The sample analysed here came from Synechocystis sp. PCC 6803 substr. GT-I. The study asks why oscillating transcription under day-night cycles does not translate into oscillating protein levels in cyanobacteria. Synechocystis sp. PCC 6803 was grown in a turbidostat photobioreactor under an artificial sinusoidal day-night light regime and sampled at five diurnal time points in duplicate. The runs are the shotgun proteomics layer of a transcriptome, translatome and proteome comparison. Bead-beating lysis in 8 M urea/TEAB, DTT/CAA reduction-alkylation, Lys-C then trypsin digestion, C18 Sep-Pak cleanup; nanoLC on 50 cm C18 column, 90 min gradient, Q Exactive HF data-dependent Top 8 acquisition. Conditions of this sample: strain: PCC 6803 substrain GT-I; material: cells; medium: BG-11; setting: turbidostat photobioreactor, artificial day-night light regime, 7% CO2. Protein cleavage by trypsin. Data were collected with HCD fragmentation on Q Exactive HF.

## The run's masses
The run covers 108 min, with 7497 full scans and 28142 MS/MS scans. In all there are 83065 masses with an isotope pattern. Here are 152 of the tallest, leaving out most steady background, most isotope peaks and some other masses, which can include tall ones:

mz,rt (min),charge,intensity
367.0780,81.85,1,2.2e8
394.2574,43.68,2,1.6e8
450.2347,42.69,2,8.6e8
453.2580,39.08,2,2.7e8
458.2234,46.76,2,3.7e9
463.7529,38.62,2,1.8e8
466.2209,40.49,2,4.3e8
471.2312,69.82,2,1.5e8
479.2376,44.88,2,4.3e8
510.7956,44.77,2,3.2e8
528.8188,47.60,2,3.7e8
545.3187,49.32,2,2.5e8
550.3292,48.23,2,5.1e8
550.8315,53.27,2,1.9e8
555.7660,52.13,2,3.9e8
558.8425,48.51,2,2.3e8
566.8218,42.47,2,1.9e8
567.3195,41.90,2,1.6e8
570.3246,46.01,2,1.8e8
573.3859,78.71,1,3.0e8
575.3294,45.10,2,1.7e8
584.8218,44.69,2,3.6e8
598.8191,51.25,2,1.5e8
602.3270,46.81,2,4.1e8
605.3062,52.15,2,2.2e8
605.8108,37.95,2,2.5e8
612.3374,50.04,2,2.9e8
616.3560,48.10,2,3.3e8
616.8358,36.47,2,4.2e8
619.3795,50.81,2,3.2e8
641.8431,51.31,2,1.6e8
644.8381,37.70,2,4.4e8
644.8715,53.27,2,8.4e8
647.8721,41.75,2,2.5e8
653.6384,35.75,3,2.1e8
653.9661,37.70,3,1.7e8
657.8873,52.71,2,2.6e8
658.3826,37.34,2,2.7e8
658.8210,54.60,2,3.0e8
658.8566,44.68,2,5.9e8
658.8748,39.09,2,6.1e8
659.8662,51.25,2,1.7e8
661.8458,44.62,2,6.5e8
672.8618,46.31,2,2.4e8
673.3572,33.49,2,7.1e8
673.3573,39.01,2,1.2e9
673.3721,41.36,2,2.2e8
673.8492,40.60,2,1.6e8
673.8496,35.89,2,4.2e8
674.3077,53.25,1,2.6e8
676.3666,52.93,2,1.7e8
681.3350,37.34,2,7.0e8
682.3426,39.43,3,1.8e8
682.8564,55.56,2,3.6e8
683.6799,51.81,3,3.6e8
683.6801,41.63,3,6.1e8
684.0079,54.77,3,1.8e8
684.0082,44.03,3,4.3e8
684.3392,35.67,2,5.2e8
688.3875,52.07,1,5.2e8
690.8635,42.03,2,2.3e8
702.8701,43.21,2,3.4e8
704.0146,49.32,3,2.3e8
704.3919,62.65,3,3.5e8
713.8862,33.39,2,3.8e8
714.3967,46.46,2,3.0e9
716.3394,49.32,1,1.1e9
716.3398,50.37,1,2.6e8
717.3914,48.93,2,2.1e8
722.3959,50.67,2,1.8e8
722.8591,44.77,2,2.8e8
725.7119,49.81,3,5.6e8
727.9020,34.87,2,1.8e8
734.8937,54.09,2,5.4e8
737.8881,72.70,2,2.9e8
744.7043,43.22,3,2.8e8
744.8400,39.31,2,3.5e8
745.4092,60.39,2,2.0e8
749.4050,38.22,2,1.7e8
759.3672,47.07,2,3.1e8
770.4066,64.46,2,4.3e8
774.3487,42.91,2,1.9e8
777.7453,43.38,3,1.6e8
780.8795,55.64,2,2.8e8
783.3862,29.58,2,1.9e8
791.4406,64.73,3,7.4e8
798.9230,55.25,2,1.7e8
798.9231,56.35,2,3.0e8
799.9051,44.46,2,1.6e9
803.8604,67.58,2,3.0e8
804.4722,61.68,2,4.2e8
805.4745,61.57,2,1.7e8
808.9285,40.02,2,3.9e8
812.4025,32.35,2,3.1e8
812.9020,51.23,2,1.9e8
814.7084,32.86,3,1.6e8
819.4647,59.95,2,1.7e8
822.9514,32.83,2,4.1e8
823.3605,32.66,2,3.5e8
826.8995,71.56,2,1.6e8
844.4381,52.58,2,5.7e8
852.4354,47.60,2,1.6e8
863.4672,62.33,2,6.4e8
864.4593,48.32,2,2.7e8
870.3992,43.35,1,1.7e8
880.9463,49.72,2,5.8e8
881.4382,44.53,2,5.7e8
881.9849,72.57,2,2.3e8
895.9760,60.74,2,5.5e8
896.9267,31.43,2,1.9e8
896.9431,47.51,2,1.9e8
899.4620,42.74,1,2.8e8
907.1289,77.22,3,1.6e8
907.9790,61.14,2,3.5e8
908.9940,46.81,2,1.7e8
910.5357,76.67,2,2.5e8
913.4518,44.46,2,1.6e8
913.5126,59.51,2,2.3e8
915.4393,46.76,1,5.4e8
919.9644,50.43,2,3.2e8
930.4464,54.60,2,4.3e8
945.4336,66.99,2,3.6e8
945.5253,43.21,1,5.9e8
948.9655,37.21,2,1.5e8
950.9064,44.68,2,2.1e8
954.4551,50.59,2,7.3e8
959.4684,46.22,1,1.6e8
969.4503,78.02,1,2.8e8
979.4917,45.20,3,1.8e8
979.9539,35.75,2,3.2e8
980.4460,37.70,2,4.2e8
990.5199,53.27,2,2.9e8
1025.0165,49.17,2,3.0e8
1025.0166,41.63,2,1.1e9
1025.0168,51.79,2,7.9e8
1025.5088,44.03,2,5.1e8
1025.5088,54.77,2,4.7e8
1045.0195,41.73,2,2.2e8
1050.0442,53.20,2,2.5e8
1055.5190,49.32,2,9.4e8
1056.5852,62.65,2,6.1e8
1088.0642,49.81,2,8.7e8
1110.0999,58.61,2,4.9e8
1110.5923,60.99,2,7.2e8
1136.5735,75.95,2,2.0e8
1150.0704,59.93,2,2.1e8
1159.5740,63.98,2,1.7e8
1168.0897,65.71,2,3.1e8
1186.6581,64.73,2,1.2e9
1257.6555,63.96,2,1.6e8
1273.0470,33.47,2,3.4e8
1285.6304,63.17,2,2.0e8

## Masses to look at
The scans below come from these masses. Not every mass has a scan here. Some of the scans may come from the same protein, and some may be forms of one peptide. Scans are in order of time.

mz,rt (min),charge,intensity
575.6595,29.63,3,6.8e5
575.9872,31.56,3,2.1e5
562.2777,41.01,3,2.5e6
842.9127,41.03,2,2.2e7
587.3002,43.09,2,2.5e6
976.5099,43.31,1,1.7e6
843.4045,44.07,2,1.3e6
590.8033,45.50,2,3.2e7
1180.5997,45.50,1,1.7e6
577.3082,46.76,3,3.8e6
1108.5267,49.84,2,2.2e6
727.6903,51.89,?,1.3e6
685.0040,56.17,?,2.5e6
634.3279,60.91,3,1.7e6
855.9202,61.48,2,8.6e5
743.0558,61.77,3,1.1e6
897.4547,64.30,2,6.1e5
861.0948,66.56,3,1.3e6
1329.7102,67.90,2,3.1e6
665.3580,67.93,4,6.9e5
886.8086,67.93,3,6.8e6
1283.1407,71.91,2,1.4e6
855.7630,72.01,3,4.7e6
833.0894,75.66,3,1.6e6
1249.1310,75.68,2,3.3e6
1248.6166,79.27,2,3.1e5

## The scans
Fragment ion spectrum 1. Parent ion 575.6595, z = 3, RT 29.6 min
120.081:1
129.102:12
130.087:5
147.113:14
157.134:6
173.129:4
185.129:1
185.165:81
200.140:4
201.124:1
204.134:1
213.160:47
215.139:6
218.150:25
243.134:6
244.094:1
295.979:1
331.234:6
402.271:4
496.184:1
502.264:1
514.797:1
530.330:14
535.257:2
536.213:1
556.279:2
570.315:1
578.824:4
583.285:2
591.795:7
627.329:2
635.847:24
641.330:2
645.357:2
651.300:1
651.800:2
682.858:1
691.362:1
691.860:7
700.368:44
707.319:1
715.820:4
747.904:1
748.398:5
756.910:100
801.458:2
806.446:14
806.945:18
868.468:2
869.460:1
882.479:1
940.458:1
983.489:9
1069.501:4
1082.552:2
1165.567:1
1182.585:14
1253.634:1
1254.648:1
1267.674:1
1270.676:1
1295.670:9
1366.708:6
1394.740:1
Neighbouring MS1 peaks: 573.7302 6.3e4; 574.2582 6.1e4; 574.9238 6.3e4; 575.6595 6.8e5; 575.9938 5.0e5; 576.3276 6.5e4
Putative peptide: IVIENQQVRN[+0.9840]GAAIAK
Certainty: 99%
Source protein: Uncharacterized protein sll0103 (sll0103, Q55874)
Matched peaks: y14^2 756.91 | a2 185.17 | b2 213.16 | y13^2 700.37 | y2 218.15 | y12^2 635.85 | y15^2 isotope 806.95 | y15^2 806.45 | y1 147.11 | y6 530.33 | y1-H2O 129.10 | y13-NH3^2 691.86 | internal IE-CO 215.14 | internal IE 243.13 | internal AI-CO 157.13 | y3 331.23 | y1-NH3 130.09 | y14-NH3^2 748.40 | y11^2 578.82 | y2-H2O 200.14 | y4 402.27 | y8 801.46 | y7 645.36 | y12-NH3^2 627.33 | y14-H2O^2 747.90 | y11-NH3^2 570.32 | y10^2 514.80 | y2-NH3 201.12 | y12 1270.68 | b13 1394.74 | y13-H2O^2 691.36 | internal AI 185.13 | internal EN 244.09

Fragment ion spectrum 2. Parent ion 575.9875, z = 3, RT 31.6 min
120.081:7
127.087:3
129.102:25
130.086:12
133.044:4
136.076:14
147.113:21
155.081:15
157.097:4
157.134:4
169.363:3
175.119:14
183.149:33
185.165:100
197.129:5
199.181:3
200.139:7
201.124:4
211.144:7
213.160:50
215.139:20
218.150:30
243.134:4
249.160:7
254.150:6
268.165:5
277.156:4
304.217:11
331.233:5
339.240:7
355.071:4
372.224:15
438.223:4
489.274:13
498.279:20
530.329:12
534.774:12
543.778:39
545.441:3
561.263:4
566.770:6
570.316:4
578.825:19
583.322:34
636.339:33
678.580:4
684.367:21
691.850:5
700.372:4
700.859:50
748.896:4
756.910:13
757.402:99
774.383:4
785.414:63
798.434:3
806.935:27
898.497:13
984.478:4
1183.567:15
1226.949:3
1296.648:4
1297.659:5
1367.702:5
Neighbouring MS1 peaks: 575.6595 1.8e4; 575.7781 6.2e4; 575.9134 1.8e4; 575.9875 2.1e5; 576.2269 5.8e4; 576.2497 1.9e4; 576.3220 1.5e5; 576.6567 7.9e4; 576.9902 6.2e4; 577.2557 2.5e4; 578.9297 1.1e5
Compared with scan 1, this peptide measures about 0.98 Da heavier. Shared peaks include scan 1's b2, y1, y2, y3, y6 and y11^2. Moved by the same mass, divided by the ion's charge: that scan's y12^2 to 636.34, y13^2 to 700.86, y14^2 to 757.40, y15^2 to 806.94.
Putative peptide: IVIEN[+0.9840]QQVRN[+0.9840]GAAIAK
Certainty: 95%
Source protein: Uncharacterized protein sll0103 (sll0103, Q55874)
Matched peaks: a2 185.17 | y14^2 757.40 | y13^2 700.86 | b2 213.16 | y12^2 636.34 | y2 218.15 | y15^2 806.94 | y1-H2O 129.10 | y1 147.11 | internal IE-CO 215.14 | y11^2 578.83 | y1-NH3 130.09 | y6 530.33 | y2-H2O 200.14 | y13-H2O^2 691.85 | y3 331.23 | y2-NH3 201.12 | b5 570.32 | internal IE 243.13

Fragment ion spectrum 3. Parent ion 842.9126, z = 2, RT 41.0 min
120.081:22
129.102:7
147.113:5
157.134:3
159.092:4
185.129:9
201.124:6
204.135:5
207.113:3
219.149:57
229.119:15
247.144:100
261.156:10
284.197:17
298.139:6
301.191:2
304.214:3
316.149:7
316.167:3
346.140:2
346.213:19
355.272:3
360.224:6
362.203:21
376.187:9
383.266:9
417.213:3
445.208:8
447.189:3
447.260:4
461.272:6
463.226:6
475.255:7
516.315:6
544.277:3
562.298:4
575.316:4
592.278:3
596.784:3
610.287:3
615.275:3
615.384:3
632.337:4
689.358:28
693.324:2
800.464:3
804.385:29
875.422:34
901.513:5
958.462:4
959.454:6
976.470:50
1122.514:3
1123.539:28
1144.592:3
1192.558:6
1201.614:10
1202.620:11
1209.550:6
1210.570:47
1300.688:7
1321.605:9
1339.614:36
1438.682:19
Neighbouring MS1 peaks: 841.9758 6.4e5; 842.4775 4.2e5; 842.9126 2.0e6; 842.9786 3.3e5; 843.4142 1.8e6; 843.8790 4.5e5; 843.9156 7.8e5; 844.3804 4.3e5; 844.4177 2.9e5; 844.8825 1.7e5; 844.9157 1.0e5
Putative peptide: VFVESFTADGGNVTNK
Certainty: 99%
Source protein: Periplasmic binding protein of ABC transporter for natural amino acids (natB, Q55387)
Matched peaks: b2 247.14 | a2 219.15 | y10 976.47 | y12 1210.57 | y13 1339.61 | y9 875.42 | y8 804.39 | y11 1123.54 | y7 689.36 | imm(F) 120.08 | y3 362.20 | b3 346.21 | y14 1438.68 | internal VE 229.12 | y2 261.16 | y13-H2O 1321.61 | internal FVE 376.19 | internal VES 316.15 | y1-H2O 129.10 | b4 475.26 | y12-H2O 1192.56 | internal VES-H2O 298.14 | internal VT 201.12 | y4 461.27 | y1 147.11 | y6 632.34 | y5 575.32 | y10-H2O 958.46 | a4 447.26 | b5-H2O 544.28 | y12-H2O^2 596.78
Probable co-eluting peptide: AIVVVGNETGQVGVGVGK (2+, m/z 841.98): b2 185.13 | y2 204.14 | b3 284.20 | y4 360.22 | b4 383.27 | y6 516.32 | y7 615.38 | y9 800.46 | y10 901.51 | y12 1144.59 | y13 1201.61 | y14 1300.69

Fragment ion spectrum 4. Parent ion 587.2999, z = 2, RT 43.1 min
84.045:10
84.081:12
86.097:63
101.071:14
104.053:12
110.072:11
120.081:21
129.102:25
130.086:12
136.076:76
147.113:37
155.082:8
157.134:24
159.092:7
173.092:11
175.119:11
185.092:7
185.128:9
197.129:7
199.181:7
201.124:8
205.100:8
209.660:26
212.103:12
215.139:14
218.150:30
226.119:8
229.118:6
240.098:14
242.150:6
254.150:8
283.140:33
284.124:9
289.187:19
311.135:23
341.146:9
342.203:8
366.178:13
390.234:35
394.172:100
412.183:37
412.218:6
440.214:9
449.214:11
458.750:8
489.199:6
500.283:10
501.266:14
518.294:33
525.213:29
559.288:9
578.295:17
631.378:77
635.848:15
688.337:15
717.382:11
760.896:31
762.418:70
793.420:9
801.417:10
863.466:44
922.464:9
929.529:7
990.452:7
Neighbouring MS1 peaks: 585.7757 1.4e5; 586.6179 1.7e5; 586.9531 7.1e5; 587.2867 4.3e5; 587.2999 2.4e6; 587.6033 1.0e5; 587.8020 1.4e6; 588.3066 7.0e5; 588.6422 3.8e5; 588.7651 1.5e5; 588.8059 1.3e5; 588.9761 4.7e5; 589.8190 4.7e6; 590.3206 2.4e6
Putative peptide: [-17.0265]-QGAATMLQTAAK
Certainty: 99%
Source protein: Uncharacterized protein sll0103 (sll0103, Q55874)
Matched peaks: b5-H2O 394.17 | y6 631.38 | y7 762.42 | imm(L/I) 86.10 | y8 863.47 | b5 412.18 | y1 147.11 | y4 390.23 | y5 518.29 | a4 283.14 | y2 218.15 | b6-H2O 525.21 | y1-H2O 129.10 | b4 311.14 | y3 289.19 | precursor-H2O^2 578.30 | y5-NH3 501.27 | imm(Q) 101.07 | b3 240.10 | imm(K-NH3) 84.08 | imm(M) 104.05 | y1-NH3 130.09 | a3 212.10 | internal AT 173.09 | a1 84.05 | y5-H2O 500.28 | y2-NH3 201.12 | y9-H2O^2 458.75 | internal AT-H2O 155.08 | internal LQ 242.15

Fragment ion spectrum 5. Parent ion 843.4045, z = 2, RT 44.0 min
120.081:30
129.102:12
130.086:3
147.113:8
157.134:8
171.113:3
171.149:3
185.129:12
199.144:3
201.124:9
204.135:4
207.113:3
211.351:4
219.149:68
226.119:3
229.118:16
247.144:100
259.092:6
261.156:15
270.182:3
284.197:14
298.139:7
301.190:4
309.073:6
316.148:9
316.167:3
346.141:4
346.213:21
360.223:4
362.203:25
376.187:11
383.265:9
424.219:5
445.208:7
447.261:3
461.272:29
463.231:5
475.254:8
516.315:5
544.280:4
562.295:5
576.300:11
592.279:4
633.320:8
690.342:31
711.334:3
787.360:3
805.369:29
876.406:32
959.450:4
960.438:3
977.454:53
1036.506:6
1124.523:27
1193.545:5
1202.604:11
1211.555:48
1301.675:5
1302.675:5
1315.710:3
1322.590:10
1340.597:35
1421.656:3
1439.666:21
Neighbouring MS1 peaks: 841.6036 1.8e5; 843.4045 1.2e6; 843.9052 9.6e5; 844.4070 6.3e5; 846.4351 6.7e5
Against scan 3, this peptide measures about 0.98 Da heavier. The peaks in common include scan 3's b2, b3, b4, y1, y2, y3 and y4. Moved by the same mass: that scan's y5 to 576.30, y6 to 633.32, y7 to 690.34, y8 to 805.37, y9 to 876.41.
Putative peptide: VFVESFTADGGN[+0.9840]VTNK
Certainty: 99%
Source protein: Periplasmic binding protein of ABC transporter for natural amino acids (natB, Q55387)
Matched peaks: b2 247.14 | a2 219.15 | y10 977.45 | y12 1211.56 | y13 1340.60 | y9 876.41 | y7 690.34 | imm(F) 120.08 | y4 461.27 | y8 805.37 | y11 1124.52 | y3 362.20 | b3 346.21 | y14 1439.67 | internal VE 229.12 | y2 261.16 | y1-H2O 129.10 | y5 576.30 | internal FVE 376.19 | y13-H2O 1322.59 | internal VT 201.12 | internal VES 316.15 | y1 147.11 | y6 633.32 | b4 475.25 | internal VES-H2O 298.14 | y12-H2O 1193.55 | b5-H2O 544.28 | y10-H2O 959.45 | a4 447.26 | y1-NH3 130.09 | y14-H2O^2 711.33 | y8-H2O 787.36 | y14-H2O 1421.66

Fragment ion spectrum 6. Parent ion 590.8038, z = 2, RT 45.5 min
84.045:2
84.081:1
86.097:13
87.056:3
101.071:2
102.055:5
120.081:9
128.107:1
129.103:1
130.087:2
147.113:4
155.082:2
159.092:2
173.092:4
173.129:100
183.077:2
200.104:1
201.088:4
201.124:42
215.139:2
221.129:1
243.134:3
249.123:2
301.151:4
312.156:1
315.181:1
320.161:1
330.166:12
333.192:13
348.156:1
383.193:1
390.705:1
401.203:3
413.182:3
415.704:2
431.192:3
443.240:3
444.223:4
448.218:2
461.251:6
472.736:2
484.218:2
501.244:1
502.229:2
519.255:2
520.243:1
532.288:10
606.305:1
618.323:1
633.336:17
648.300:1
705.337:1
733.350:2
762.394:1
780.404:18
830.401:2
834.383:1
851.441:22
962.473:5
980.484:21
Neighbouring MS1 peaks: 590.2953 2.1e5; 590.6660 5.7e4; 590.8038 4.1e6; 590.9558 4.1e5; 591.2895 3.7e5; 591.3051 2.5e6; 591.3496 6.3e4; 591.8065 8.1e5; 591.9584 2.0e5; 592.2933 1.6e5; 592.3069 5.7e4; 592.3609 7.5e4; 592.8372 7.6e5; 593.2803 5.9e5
Putative peptide: SLEAFTAQWK
Certainty: 99%
Source protein: Periplasmic binding protein of ABC transporter for natural amino acids (natB, Q55387)
Matched peaks: a2 173.13 | b2 201.12 | y7 851.44 | y8 980.48 | y6 780.40 | y5 633.34 | y2 333.19 | imm(L/I) 86.10 | b3 330.17 | y4 532.29 | imm(F) 120.08 | y3 461.25 | imm(E) 102.06 | y8-H2O 962.47 | internal EA 201.09 | y3-NH3 444.22 | internal TAQ 301.15 | internal TA 173.09 | y1 147.11 | y3-H2O 443.24 | b4 401.20 | internal LE 243.13 | internal FTAQ 448.22 | b8-H2O 830.40 | internal EA-H2O 183.08 | internal FT 249.12 | imm(Q) 101.07 | y1-NH3 130.09 | imm(W) 159.09 | internal TA-H2O 155.08 | internal LE-CO 215.14 | imm(E-H2O) 84.05 | y6^2 390.71 | internal AQ 200.10 | b3-H2O 312.16 | y1-H2O 129.10 | b4-H2O 383.19 | internal EAF 348.16 | imm(K-NH3) 84.08 | internal FT-CO 221.13 | y6-H2O 762.39 | internal AFT 320.16 | y2-H2O 315.18

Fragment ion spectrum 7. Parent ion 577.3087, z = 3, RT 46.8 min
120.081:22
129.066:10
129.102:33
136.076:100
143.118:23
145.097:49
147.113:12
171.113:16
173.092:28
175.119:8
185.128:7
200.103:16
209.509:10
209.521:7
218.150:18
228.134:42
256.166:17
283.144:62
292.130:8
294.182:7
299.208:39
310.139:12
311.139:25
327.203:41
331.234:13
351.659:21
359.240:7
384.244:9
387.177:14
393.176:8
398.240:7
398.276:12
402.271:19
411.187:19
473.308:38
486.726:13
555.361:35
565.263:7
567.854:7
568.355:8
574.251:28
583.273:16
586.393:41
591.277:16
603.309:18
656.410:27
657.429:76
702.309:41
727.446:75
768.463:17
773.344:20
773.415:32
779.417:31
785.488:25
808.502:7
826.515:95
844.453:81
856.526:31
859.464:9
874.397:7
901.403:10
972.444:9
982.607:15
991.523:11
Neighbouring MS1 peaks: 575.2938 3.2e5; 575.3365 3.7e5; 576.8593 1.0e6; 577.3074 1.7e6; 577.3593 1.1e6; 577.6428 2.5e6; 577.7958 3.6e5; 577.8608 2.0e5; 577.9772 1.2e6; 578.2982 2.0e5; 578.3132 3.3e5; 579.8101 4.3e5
Putative peptide: TAPPDTYQAQALAALAK
Certainty: 99%
Source protein: Periplasmic binding protein of ABC transporter for natural amino acids (natB, Q55387)
Matched peaks: imm(Y) 136.08 | y7 657.43 | a2 145.10 | y6 586.39 | internal PPDTYQ 702.31 | y5 473.31 | y1-H2O 129.10 | y9 856.53 | y15^2 779.42 | b2 173.09 | internal PPDTY 574.25 | y8 785.49 | internal PPDT 411.19 | y4 402.27 | y2 218.15 | internal ALA 256.17 | y8-NH3 768.46 | b6 583.27 | y3 331.23 | internal PPD 310.14 | y1 147.11 | internal TYQ 393.18 | b6-H2O 565.26 | b8 874.40
Probable co-eluting peptide: GLGVVATPGILR (2+, m/z 576.86): b2 171.11 | y1 175.12 | b3 228.13 | b4 327.20 | y5 555.36 | y6 656.41 | y7 727.45 | y8 826.52 | y10 982.61

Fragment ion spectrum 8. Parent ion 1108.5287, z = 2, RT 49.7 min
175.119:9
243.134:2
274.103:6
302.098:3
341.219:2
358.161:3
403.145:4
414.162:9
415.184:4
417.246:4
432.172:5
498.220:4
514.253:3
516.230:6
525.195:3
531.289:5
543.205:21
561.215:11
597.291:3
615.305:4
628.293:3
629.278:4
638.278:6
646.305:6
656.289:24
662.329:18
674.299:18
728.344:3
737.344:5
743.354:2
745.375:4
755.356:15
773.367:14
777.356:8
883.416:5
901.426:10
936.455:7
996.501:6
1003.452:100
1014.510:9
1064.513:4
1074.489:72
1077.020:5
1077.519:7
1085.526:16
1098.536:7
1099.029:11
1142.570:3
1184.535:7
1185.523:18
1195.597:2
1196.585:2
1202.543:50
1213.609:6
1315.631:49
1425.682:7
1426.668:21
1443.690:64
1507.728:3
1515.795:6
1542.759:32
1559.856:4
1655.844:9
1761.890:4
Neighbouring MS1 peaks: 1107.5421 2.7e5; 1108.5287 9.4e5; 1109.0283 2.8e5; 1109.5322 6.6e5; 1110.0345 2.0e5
Putative peptide: SATGDELVQLQAPEDMNLER
Certainty: 99%
Source protein: Large ribosomal subunit assembly factor BipA (bipA, P72749)
Matched peaks: y8 1003.45 | y9 1074.49 | y12 1443.69 | y10 1202.54 | y11 1315.63 | y13 1542.76 | b7-H2O 656.29 | b6-H2O 543.21 | y12-NH3 1426.67 | b7 674.30 | y5 662.33 | y10-NH3 1185.52 | b8-H2O 755.36 | b8 773.37 | b6 561.22 | b9 901.43 | y1 175.12 | y14 1655.84 | b10 1014.51 | b5-H2O 414.16 | y6 777.36 | y10-H2O 1184.54 | y12-H2O 1425.68 | a7 646.31 | b10-H2O 996.50 | internal TGD 274.10 | b12 1213.61 | b5 432.17 | b9-H2O 883.42 | y4 531.29 | internal TGDE 403.15 | a8 745.38 | internal GDEL 415.18 | y3 417.25 | b11 1142.57 | internal GDE 302.10 | internal DEL 358.16 | internal LVQ 341.22 | b12-H2O 1195.60 | internal EL 243.13 | b12-NH3 1196.59

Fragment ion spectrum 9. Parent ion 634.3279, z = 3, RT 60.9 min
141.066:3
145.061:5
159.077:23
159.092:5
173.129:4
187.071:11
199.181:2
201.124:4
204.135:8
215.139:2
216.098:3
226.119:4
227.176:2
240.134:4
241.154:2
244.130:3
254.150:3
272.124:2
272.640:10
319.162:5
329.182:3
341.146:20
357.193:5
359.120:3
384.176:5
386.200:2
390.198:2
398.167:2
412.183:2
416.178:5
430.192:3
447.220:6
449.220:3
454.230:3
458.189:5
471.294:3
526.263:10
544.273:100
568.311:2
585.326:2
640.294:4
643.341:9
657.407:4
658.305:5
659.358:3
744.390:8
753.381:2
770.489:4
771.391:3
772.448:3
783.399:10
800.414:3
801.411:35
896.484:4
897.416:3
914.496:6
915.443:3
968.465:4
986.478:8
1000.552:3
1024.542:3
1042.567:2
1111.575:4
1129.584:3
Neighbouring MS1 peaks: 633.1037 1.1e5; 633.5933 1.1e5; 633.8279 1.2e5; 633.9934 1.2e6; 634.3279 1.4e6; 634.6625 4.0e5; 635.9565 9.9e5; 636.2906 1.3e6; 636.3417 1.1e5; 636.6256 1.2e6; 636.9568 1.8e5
Putative peptide: DAN[+0.9840]GVSLLSGALGTVPGADGK with an M+1 precursor
Certainty: 90%
Source protein: Periplasmic binding protein of ABC transporter for natural amino acids (natB, Q55387)
Matched peaks: y6 544.27 | y9 801.41 | a2 159.08 | internal PGAD 341.15 | b2 187.07 | y9-H2O 783.40 | y6^2 272.64 | y6-H2O 526.26 | y7 643.34 | b11 986.48 | y2 204.14 | y8 744.39 | y10 914.50 | y5 447.22 | y3 319.16 | b5 458.19 | b7 658.31 | internal SG 145.06 | internal SL 201.12 | y13-H2O 1111.58 | b11-H2O 968.47 | internal PGA 226.12 | internal SL-CO 173.13 | y10-H2O 896.48 | b7-H2O 640.29 | y13 1129.58 | b4 359.12 | y5-NH3 430.19 | b10 915.44 | internal SGA 216.10 | b8 771.39 | internal VPG 254.15 | internal LSGA 329.18 | y12-H2O 1024.54 | internal GVS 244.13 | y4 390.20 | internal LL 227.18 | internal N[+0.9840]GV 272.12 | internal PGADG 398.17 | internal LL-CO 199.18 | b8-H2O 753.38

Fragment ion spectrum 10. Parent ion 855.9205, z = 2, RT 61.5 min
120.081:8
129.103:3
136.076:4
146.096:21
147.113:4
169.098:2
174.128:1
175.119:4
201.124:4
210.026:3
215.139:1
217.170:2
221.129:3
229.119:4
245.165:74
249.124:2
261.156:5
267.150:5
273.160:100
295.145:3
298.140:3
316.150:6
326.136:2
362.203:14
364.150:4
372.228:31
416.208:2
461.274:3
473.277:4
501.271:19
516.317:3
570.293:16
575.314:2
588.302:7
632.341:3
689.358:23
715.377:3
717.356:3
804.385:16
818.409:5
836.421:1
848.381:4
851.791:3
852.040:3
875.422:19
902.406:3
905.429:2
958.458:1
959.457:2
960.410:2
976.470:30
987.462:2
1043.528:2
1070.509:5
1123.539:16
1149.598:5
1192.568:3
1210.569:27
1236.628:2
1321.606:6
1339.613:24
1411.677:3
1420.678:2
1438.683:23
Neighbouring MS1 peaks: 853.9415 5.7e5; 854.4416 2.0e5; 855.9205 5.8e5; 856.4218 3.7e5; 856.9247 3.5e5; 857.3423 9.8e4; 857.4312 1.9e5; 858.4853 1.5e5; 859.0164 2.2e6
Relative to scan 3, this peptide measures about 26.02 Da heavier. Shared peaks include scan 3's y7, y8, y9, y10, y11, y12, y13 and y14. Shifted by that mass: scan 3's b2 to 273.16, b3 to 372.23, b4 to 501.27.
Putative peptide: [+26.0157]-VFVESFTADGGNVTNK
Certainty: 85%
Other candidates: other (prob. 15%)
Source protein: Periplasmic binding protein of ABC transporter for natural amino acids (natB, Q55387)
Matched peaks: b2 273.16 | a2 245.17 | b3 372.23 | y10 976.47 | y12 1210.57 | y13 1339.61 | y7 689.36 | y14 1438.68 | b4 501.27 | y9 875.42 | b5-H2O 570.29 | y11 1123.54 | y8 804.39 | y3 362.20 | imm(F) 120.08 | b5 588.30 | y13-H2O 1321.61 | internal VES 316.15 | y2 261.16 | b7-H2O 818.41 | internal VT 201.12 | a4 473.28 | internal ESF 364.15 | y1 147.11 | internal VE 229.12 | y1-H2O 129.10 | y4 461.27 | internal VES-H2O 298.14 | y12-H2O 1192.57 | internal FT-CO 221.13 | b6-H2O 717.36 | y6 632.34 | y14-H2O 1420.68 | y5 575.31 | internal FT 249.12 | b7 836.42 | y10-H2O 958.46

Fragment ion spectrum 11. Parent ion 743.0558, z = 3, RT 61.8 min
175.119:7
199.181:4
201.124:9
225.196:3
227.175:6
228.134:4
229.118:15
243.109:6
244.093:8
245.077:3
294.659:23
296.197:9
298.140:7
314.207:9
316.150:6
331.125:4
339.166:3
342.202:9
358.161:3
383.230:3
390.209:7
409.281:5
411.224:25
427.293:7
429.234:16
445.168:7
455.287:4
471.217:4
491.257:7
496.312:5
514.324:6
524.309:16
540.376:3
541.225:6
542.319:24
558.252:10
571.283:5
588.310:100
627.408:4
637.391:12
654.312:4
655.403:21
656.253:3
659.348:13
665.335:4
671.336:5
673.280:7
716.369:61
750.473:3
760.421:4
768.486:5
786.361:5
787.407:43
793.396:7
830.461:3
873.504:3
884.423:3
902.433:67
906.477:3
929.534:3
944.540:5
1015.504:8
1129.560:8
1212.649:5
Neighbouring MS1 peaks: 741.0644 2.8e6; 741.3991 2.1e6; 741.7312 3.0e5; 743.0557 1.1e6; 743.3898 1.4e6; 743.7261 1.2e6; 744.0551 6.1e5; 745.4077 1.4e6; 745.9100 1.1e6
Putative peptide: IDLSLLLSDQNLDAGAPTSQR
Certainty: 99%
Source protein: Uncharacterized protein sll0103 (sll0103, Q55874)
Matched peaks: y5 588.31 | y9 902.43 | y7 716.37 | y8 787.41 | b4-H2O 411.22 | b5 542.32 | y5^2 294.66 | b6 655.40 | b5-H2O 524.31 | b4 429.23 | b2 229.12 | y6 659.35 | b6-H2O 637.39 | a3 314.21 | b3 342.20 | a2 201.12 | internal DQ 244.09 | y11 1129.56 | internal SDQN 445.17 | y1 175.12 | y3 390.21 | y4 491.26 | internal LSLL 427.29 | internal DLS-H2O 298.14 | a5 514.32 | internal DLS 316.15 | internal QN 243.11 | internal LL 227.18 | b7 768.49 | b11 1212.65 | y5-NH3 571.28 | internal LL-CO 199.18 | internal SDQ 331.13 | a6 627.41 | internal DQNL 471.22 | internal NL 228.13 | b7-H2O 750.47 | y9-H2O 884.42

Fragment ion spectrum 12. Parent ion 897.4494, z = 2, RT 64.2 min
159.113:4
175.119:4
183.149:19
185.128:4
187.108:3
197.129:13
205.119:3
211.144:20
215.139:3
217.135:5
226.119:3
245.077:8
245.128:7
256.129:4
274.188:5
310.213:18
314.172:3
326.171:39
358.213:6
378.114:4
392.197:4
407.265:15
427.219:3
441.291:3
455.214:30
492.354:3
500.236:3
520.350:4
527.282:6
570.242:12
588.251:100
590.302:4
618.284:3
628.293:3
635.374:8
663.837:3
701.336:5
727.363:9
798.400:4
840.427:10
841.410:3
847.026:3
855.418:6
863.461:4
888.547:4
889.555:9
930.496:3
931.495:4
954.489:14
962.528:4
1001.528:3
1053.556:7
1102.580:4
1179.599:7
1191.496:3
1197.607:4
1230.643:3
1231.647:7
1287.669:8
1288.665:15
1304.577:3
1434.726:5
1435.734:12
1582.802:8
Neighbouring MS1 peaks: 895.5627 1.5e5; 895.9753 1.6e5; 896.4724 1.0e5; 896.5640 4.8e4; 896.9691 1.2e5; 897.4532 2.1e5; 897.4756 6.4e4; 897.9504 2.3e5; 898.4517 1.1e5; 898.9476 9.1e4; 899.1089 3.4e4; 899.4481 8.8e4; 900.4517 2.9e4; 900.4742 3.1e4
Putative peptide: LAEADQVAGVVGSFASSVS
Certainty: 90%
Source protein: Periplasmic binding protein of ABC transporter for natural amino acids (natB, Q55387)
Matched peaks: b10 954.49 | b7 727.36 | b11 1053.56 | b13-H2O 1179.60 | b9 855.42 | b2 185.13 | b8 798.40 | b13 1197.61 | y2 205.12 | y2-H2O 187.11 | b6 628.29 | b5 500.24 | b3 314.17

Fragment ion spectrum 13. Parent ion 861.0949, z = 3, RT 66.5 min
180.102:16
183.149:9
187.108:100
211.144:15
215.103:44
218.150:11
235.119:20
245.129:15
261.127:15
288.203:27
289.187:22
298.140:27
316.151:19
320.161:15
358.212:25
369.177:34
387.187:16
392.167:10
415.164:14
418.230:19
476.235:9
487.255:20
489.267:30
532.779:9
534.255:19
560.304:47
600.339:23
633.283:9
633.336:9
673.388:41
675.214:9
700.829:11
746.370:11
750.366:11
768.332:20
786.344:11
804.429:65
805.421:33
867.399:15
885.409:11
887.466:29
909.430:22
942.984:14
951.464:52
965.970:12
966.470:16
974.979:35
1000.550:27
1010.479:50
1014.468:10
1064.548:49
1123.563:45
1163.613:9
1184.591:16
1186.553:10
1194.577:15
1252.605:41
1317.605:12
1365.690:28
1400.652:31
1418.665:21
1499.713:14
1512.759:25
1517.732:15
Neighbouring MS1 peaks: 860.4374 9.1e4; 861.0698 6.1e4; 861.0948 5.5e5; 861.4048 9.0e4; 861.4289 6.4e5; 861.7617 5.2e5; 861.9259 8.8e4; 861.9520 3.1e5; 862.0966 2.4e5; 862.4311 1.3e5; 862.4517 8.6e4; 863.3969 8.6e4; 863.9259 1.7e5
Putative peptide: DVTAFVPHTYDATVLM[+15.9949]MLAAEAAK
Certainty: 98%
Source protein: Periplasmic binding protein of ABC transporter for natural amino acids (natB, Q55387)
Matched peaks: a2 187.11 | y8 804.43 | y9 951.46 | y10 1064.55 | y6 560.30 | b2 215.10 | y7 673.39 | y18^2 974.98 | b4-H2O 369.18 | b13-H2O 1400.65 | y5 489.27 | y9-CH4SO 887.47 | b3-H2O 298.14 | y10-CH4SO 1000.55 | y3 289.19 | b13 1418.67 | internal PH 235.12 | b5 534.26 | b3 316.15 | y4 418.23 | y18-NH3^2 966.47 | b4 387.19 | b14 1517.73 | internal TAF 320.16 | internal LM[+15.9949] 261.13 | b14-H2O 1499.71 | y18-CH4SO^2 942.98 | b12 1317.61 | y18-H2O^2 965.97 | b13-H2O^2 700.83 | y2 218.15 | b14-H2O^2 750.37 | internal LM[+15.9949]M 392.17 | y9^2 476.24 | y10^2 532.78 | y11 1163.61

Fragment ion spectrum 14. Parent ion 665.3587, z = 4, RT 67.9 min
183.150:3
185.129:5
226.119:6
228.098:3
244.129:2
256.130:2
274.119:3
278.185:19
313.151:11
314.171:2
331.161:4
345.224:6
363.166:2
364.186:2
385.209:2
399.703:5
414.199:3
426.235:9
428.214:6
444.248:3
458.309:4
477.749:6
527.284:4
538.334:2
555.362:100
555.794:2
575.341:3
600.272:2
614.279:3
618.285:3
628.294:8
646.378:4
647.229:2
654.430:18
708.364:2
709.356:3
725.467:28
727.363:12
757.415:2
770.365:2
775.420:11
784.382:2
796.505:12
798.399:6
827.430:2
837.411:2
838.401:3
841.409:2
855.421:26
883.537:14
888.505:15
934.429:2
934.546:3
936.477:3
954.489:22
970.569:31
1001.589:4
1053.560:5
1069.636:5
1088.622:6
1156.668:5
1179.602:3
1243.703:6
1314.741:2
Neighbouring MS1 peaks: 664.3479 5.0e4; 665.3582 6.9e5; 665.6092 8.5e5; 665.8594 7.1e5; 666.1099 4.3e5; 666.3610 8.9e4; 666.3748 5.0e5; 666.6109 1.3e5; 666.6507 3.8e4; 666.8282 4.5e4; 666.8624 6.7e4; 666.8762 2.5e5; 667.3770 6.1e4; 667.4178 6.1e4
Against scan 12, this peptide measures about 864.52 Da heavier. Shared peaks include scan 12's b2, b3, b6, b7, b8, b9, b10 and b11. Moved by the same mass: that scan's y2 to 1069.64 (y11 here).
Putative peptide: LAEADQVAGVVGSFASSVSSAAVPIAVR
Certainty: 99%
Source protein: Periplasmic binding protein of ABC transporter for natural amino acids (natB, Q55387)
Matched peaks: y5 555.36 | y10 970.57 | y7 725.47 | b9 855.42 | b10 954.49 | y5^2 278.19 | y6 654.43 | y9 883.54 | y8 796.51 | b7 727.36 | b6 628.29 | y13 1243.70 | y3 345.22 | internal VGS-H2O 226.12 | b8 798.40 | b2 185.13 | y11 1069.64 | y12 1156.67 | b11 1053.56 | y4 458.31 | b13-H2O 1179.60 | internal ADQV 414.20 | b7-H2O 709.36 | b10-H2O 936.48 | b9-NH3 838.40 | b9-H2O 837.41 | b3 314.17 | y14 1314.74 | y5-NH3 538.33 | internal GSFA 363.17 | internal VGS 244.13 | b4 385.21 | a9 827.43

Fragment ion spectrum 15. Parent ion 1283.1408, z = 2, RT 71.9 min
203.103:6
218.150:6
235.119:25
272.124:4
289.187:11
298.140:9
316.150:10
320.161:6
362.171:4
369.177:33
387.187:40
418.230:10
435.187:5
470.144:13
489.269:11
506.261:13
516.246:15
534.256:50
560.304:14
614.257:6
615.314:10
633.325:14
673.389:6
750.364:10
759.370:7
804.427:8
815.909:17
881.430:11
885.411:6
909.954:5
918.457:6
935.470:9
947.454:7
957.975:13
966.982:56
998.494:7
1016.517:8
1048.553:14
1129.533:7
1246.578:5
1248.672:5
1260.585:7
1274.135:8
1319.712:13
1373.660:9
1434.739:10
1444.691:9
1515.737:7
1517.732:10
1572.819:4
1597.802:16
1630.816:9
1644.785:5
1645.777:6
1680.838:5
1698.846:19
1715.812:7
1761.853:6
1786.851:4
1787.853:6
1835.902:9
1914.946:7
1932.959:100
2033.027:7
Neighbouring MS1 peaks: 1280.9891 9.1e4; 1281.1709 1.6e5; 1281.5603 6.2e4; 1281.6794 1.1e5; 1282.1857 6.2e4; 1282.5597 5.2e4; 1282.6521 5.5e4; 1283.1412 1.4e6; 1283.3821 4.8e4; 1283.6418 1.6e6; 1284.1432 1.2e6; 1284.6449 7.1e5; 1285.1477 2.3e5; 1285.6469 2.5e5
Compared with scan 13, this peptide measures about 16.00 Da lighter. Recurring here: scan 13's b14, y2, y3, y4, y5, y6, y7 and y8. Moved by the same mass, divided by the ion's charge: that scan's y9 to 935.47, y10 to 1048.55, y18^2 to 966.98.
Putative peptide: DVTAFVPHTYDATVLMMLAAEAAK
Certainty: 99%
Source protein: Periplasmic binding protein of ABC transporter for natural amino acids (natB, Q55387)
Matched peaks: y18 1932.96 | y18^2 966.98 | b5 534.26 | b4 387.19 | b4-H2O 369.18 | internal PH 235.12 | y16 1698.85 | b15^2 815.91 | y15 1597.80 | b5-H2O 516.25 | b6 633.33 | y6 560.30 | y10 1048.55 | y18-H2O^2 957.98 | a5 506.26 | y13 1319.71 | y5 489.27 | b16^2 881.43 | y3 289.19 | y14 1434.74 | b14-H2O^2 750.36 | b3 316.15 | b6-H2O 615.31 | b14 1517.73 | y4 418.23 | y17 1835.90 | b15 1630.82 | y9 935.47 | b3-H2O 298.14 | precursor-H2O^2 1274.14 | y19^2 1016.52 | y8 804.43 | y18-H2O 1914.95 | b14^2 759.37 | b16 1761.85 | y2 218.15 | internal TAF 320.16 | y7 673.39 | internal PHTYD 614.26 | y17^2 918.46 | y12 1248.67 | b11 1246.58 | y16-H2O 1680.84 | internal AAE 272.12

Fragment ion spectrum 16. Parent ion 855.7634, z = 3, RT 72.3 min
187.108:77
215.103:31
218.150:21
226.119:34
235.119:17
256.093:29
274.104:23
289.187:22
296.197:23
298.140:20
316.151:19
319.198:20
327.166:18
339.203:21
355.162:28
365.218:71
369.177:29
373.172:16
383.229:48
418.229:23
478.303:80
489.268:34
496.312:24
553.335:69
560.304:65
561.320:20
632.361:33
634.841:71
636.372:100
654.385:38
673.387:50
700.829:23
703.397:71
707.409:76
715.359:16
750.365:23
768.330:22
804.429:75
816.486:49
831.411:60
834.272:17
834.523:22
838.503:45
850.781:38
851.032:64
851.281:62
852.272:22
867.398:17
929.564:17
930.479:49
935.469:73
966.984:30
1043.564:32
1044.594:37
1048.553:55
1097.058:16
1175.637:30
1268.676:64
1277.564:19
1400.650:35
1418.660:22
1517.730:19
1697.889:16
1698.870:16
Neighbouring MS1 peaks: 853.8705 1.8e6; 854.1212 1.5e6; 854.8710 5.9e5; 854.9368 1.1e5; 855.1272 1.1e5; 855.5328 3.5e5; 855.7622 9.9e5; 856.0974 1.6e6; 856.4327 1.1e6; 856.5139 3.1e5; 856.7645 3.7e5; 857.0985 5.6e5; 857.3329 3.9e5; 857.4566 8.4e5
Same neutral mass as scan 15, at another charge and at about the same time. Shared peaks include scan 15's y4, y5, y6, y7, y8, y9, y10 and y18^2.
Putative peptide: DVTAFVPHTYDATVLMMLAAEAAK
Certainty: 99%
Source protein: Periplasmic binding protein of ABC transporter for natural amino acids (natB, Q55387)
Matched peaks: a2 187.11 | y8 804.43 | y9 935.47 | y6 560.30 | y10 1048.55 | y7 673.39 | b13-H2O 1400.65 | y5 489.27 | b2 215.10 | y18^2 966.98 | b4-H2O 369.18 | y4 418.23 | b14-H2O^2 750.37 | b13-H2O^2 700.83 | b13 1418.66 | y3 289.19 | y2 218.15 | b3-H2O 298.14 | b14 1517.73 | b3 316.15

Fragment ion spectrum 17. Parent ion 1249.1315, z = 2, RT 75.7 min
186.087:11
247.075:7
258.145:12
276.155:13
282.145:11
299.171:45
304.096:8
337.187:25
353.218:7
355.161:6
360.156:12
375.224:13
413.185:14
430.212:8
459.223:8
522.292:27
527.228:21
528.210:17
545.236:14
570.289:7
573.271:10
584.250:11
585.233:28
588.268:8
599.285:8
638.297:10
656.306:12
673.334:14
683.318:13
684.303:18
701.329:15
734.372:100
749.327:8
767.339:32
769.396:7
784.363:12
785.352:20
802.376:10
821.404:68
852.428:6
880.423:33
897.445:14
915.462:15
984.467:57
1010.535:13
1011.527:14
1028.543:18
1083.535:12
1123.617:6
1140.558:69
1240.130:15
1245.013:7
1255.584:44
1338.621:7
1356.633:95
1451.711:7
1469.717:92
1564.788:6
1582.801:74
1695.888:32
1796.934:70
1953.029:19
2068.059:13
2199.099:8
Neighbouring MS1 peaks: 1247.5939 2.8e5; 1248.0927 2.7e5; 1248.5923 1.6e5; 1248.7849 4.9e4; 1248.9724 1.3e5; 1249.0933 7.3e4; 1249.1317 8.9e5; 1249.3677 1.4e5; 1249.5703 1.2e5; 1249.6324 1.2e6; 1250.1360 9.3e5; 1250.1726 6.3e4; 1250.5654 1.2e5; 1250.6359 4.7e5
Putative peptide: QGLMDGVTLLLTDGVYSPDFVEK
Certainty: 99%
Source protein: Periplasmic binding protein of ABC transporter for natural amino acids (natB, Q55387)
Matched peaks: y6 734.37 | y12 1356.63 | y13 1469.72 | y14 1582.80 | y16 1796.93 | y10 1140.56 | y7 821.40 | y8 984.47 | b3 299.17 | y11 1255.58 | y15 1695.89 | b6-NH3 585.23 | y4 522.29 | b5-H2O 527.23 | b8-NH3 785.35 | y18 1953.03 | b7-NH3 684.30 | b10 1028.54 | b5-NH3 528.21 | b9 915.46 | b7 701.33 | precursor-H2O^2 1240.13 | b9-H2O 897.45 | b4-NH3 413.19 | b10-NH3 1011.53 | a7 673.33 | b5 545.24 | b7-H2O 683.32 | y19 2068.06 | y2 276.16 | y3 375.22 | b10-H2O 1010.54 | internal LMD 360.16 | y2-H2O 258.15 | b8-H2O 784.36 | y9 1083.54 | b2 186.09 | b6-H2O 584.25 | b3-NH3 282.15 | b8 802.38 | internal MDG 304.10 | internal PDFV 459.22 | b4 430.21 | internal PDFVE 588.27 | y20 2199.10 | y13-H2O 1451.71 | y12-H2O 1338.62 | internal MD 247.08 | y14-H2O 1564.79 | b11-H2O 1123.62

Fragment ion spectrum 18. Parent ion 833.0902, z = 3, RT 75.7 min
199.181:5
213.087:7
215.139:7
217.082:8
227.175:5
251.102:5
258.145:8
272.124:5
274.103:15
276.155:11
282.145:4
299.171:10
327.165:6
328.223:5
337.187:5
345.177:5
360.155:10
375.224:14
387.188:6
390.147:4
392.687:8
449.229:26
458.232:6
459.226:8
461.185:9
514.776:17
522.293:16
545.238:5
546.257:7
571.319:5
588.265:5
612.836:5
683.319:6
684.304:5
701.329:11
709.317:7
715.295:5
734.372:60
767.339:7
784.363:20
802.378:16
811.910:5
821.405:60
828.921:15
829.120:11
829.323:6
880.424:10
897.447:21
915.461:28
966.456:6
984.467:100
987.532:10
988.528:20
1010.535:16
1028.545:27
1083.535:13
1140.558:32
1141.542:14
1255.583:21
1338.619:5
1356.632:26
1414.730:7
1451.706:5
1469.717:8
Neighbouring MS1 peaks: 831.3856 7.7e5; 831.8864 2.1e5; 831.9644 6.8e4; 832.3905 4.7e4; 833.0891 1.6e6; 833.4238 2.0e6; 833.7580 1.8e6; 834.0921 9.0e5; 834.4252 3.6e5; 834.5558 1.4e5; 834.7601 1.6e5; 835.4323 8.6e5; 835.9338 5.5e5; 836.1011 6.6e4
Same neutral mass as scan 17, in a different charge state and at about the same time. Shared peaks include that scan's y6, y7, y8, y9, y10, y11, y12 and y13.
Putative peptide: QGLMDGVTLLLTDGVYSPDFVEK
Certainty: 99%
Source protein: Periplasmic binding protein of ABC transporter for natural amino acids (natB, Q55387)
Matched peaks: y8 984.47 | y6 734.37 | y7 821.41 | y10 1140.56 | b9 915.46 | b10 1028.55 | y12 1356.63 | b9-H2O 897.45 | y11 1255.58 | b8-H2O 784.36 | y4 522.29 | b10-H2O 1010.54 | b8 802.38 | internal TDG 274.10 | y3 375.22 | y9 1083.54 | b7 701.33 | y2 276.16 | internal PDF 360.16 | b3 299.17 | y2-H2O 258.15 | internal PDFV 459.23 | y13 1469.72 | internal TD 217.08 | b14 1414.73 | internal PD 213.09 | internal TL 215.14 | b7-H2O 683.32 | internal LTDG 387.19 | y8-H2O 966.46 | internal TLL 328.22 | y13-H2O 1451.71 | internal LL-CO 199.18 | internal LL 227.18 | internal PDFVE 588.27 | b7-NH3 684.30 | internal DGV 272.12 | y12-H2O 1338.62 | internal YS 251.10 | b5 545.24 | b3-NH3 282.15

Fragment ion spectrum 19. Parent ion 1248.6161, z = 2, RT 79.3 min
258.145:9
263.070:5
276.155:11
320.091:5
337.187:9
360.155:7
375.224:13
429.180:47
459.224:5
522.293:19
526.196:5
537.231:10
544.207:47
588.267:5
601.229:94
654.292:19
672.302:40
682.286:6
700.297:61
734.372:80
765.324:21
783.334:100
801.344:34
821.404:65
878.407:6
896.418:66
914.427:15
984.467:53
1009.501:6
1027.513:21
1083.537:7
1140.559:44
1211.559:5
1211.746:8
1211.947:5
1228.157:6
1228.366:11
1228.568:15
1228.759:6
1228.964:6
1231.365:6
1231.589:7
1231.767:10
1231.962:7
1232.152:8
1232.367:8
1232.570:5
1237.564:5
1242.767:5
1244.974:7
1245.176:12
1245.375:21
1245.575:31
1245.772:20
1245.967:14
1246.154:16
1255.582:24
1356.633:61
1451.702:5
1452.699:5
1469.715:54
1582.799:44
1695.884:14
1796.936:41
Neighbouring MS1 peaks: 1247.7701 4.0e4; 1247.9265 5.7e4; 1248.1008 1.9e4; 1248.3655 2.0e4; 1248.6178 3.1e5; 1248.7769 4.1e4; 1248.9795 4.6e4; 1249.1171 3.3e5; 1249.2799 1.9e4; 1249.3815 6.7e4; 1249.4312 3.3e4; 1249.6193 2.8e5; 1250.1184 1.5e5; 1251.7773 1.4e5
Against scan 17, the neutral mass is about 1.03 Da lighter. Shared peaks include scan 17's y9, y10, y11, y12, y13, y14, y15 and y16. Shifted by that mass: scan 17's b4 to 429.18, b5 to 544.21, b7 to 700.30, b8 to 801.34, b9 to 914.43.
Putative peptide: [-17.0265]-QGLM[+15.9949]DGVTLLLTDGVYSPDFVEK
Certainty: 99%
Source protein: Periplasmic binding protein of ABC transporter for natural amino acids (natB, Q55387)
Matched peaks: b8-H2O 783.33 | b6 601.23 | y6 734.37 | b9-H2O 896.42 | y7 821.40 | y12 1356.63 | b7 700.30 | y13 1469.72 | y8 984.47 | b5 544.21 | b4 429.18 | y10 1140.56 | y14 1582.80 | y16 1796.94 | a7 672.30 | b8 801.34 | y11 1255.58 | b10 1027.51 | y4 522.29 | b9 914.43 | y15 1695.88 | y3 375.22 | y2 276.16 | b6-CH4SO 537.23 | y2-H2O 258.15 | y9 1083.54 | internal PDF 360.16 | b7-H2O 682.29 | b10-H2O 1009.50 | internal M[+15.9949]DG 320.09 | internal M[+15.9949]D 263.07 | internal PDFVE 588.27 | y11-H2O 1237.56 | y13-NH3 1452.70 | y13-H2O 1451.70 | b5-H2O 526.20 | internal PDFV 459.22

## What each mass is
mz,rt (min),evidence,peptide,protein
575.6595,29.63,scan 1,IVIENQQVRN[+0.9840]GAAIAK,sll0103
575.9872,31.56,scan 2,IVIEN[+0.9840]QQVRN[+0.9840]GAAIAK,sll0103
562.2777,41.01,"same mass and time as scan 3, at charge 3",VFVESFTADGGNVTNK,natB
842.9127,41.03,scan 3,VFVESFTADGGNVTNK,natB
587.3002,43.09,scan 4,[-17.0265]-QGAATMLQTAAK,sll0103
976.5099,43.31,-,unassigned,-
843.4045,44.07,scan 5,VFVESFTADGGN[+0.9840]VTNK,natB
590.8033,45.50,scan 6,SLEAFTAQWK,natB
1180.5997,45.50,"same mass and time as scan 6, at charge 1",SLEAFTAQWK,natB
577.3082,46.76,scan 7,TAPPDTYQAQALAALAK,natB
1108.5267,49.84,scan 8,SATGDELVQLQAPEDMNLER,bipA
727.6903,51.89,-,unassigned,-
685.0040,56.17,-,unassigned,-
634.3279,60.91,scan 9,DAN[+0.9840]GVSLLSGALGTVPGADGK with an M+1 precursor,natB
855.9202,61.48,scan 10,[+26.0157]-VFVESFTADGGNVTNK,natB
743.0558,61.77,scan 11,IDLSLLLSDQNLDAGAPTSQR,sll0103
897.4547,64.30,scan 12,LAEADQVAGVVGSFASSVS,natB
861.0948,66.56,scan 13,DVTAFVPHTYDATVLM[+15.9949]MLAAEAAK,natB
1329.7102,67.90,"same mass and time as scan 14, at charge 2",LAEADQVAGVVGSFASSVSSAAVPIAVR,natB
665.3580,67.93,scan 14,LAEADQVAGVVGSFASSVSSAAVPIAVR,natB
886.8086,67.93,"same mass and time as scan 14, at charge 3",LAEADQVAGVVGSFASSVSSAAVPIAVR,natB
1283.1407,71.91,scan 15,DVTAFVPHTYDATVLMMLAAEAAK,natB
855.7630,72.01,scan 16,DVTAFVPHTYDATVLMMLAAEAAK,natB
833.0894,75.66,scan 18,QGLMDGVTLLLTDGVYSPDFVEK,natB
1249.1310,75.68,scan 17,QGLMDGVTLLLTDGVYSPDFVEK,natB
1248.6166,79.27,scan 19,[-17.0265]-QGLM[+15.9949]DGVTLLLTDGVYSPDFVEK,natB

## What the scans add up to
- Scans 1, 2, 4 and 11: 3 peptides of Uncharacterized protein sll0103 (sll0103, Q55874). These scans cover residues 3-23, 90-105 and 357-368 of its 420 residues.
- Scans 3, 5, 6, 7, 9, 10, 12, 13, 14, 15, 16, 17, 18 and 19: 8 peptides of Periplasmic binding protein of ABC transporter for natural amino acids (natB, Q55387). These scans cover residues 127-154, 185-201, 224-239, 286-308, 312-342 and 349-372 of its 454 residues.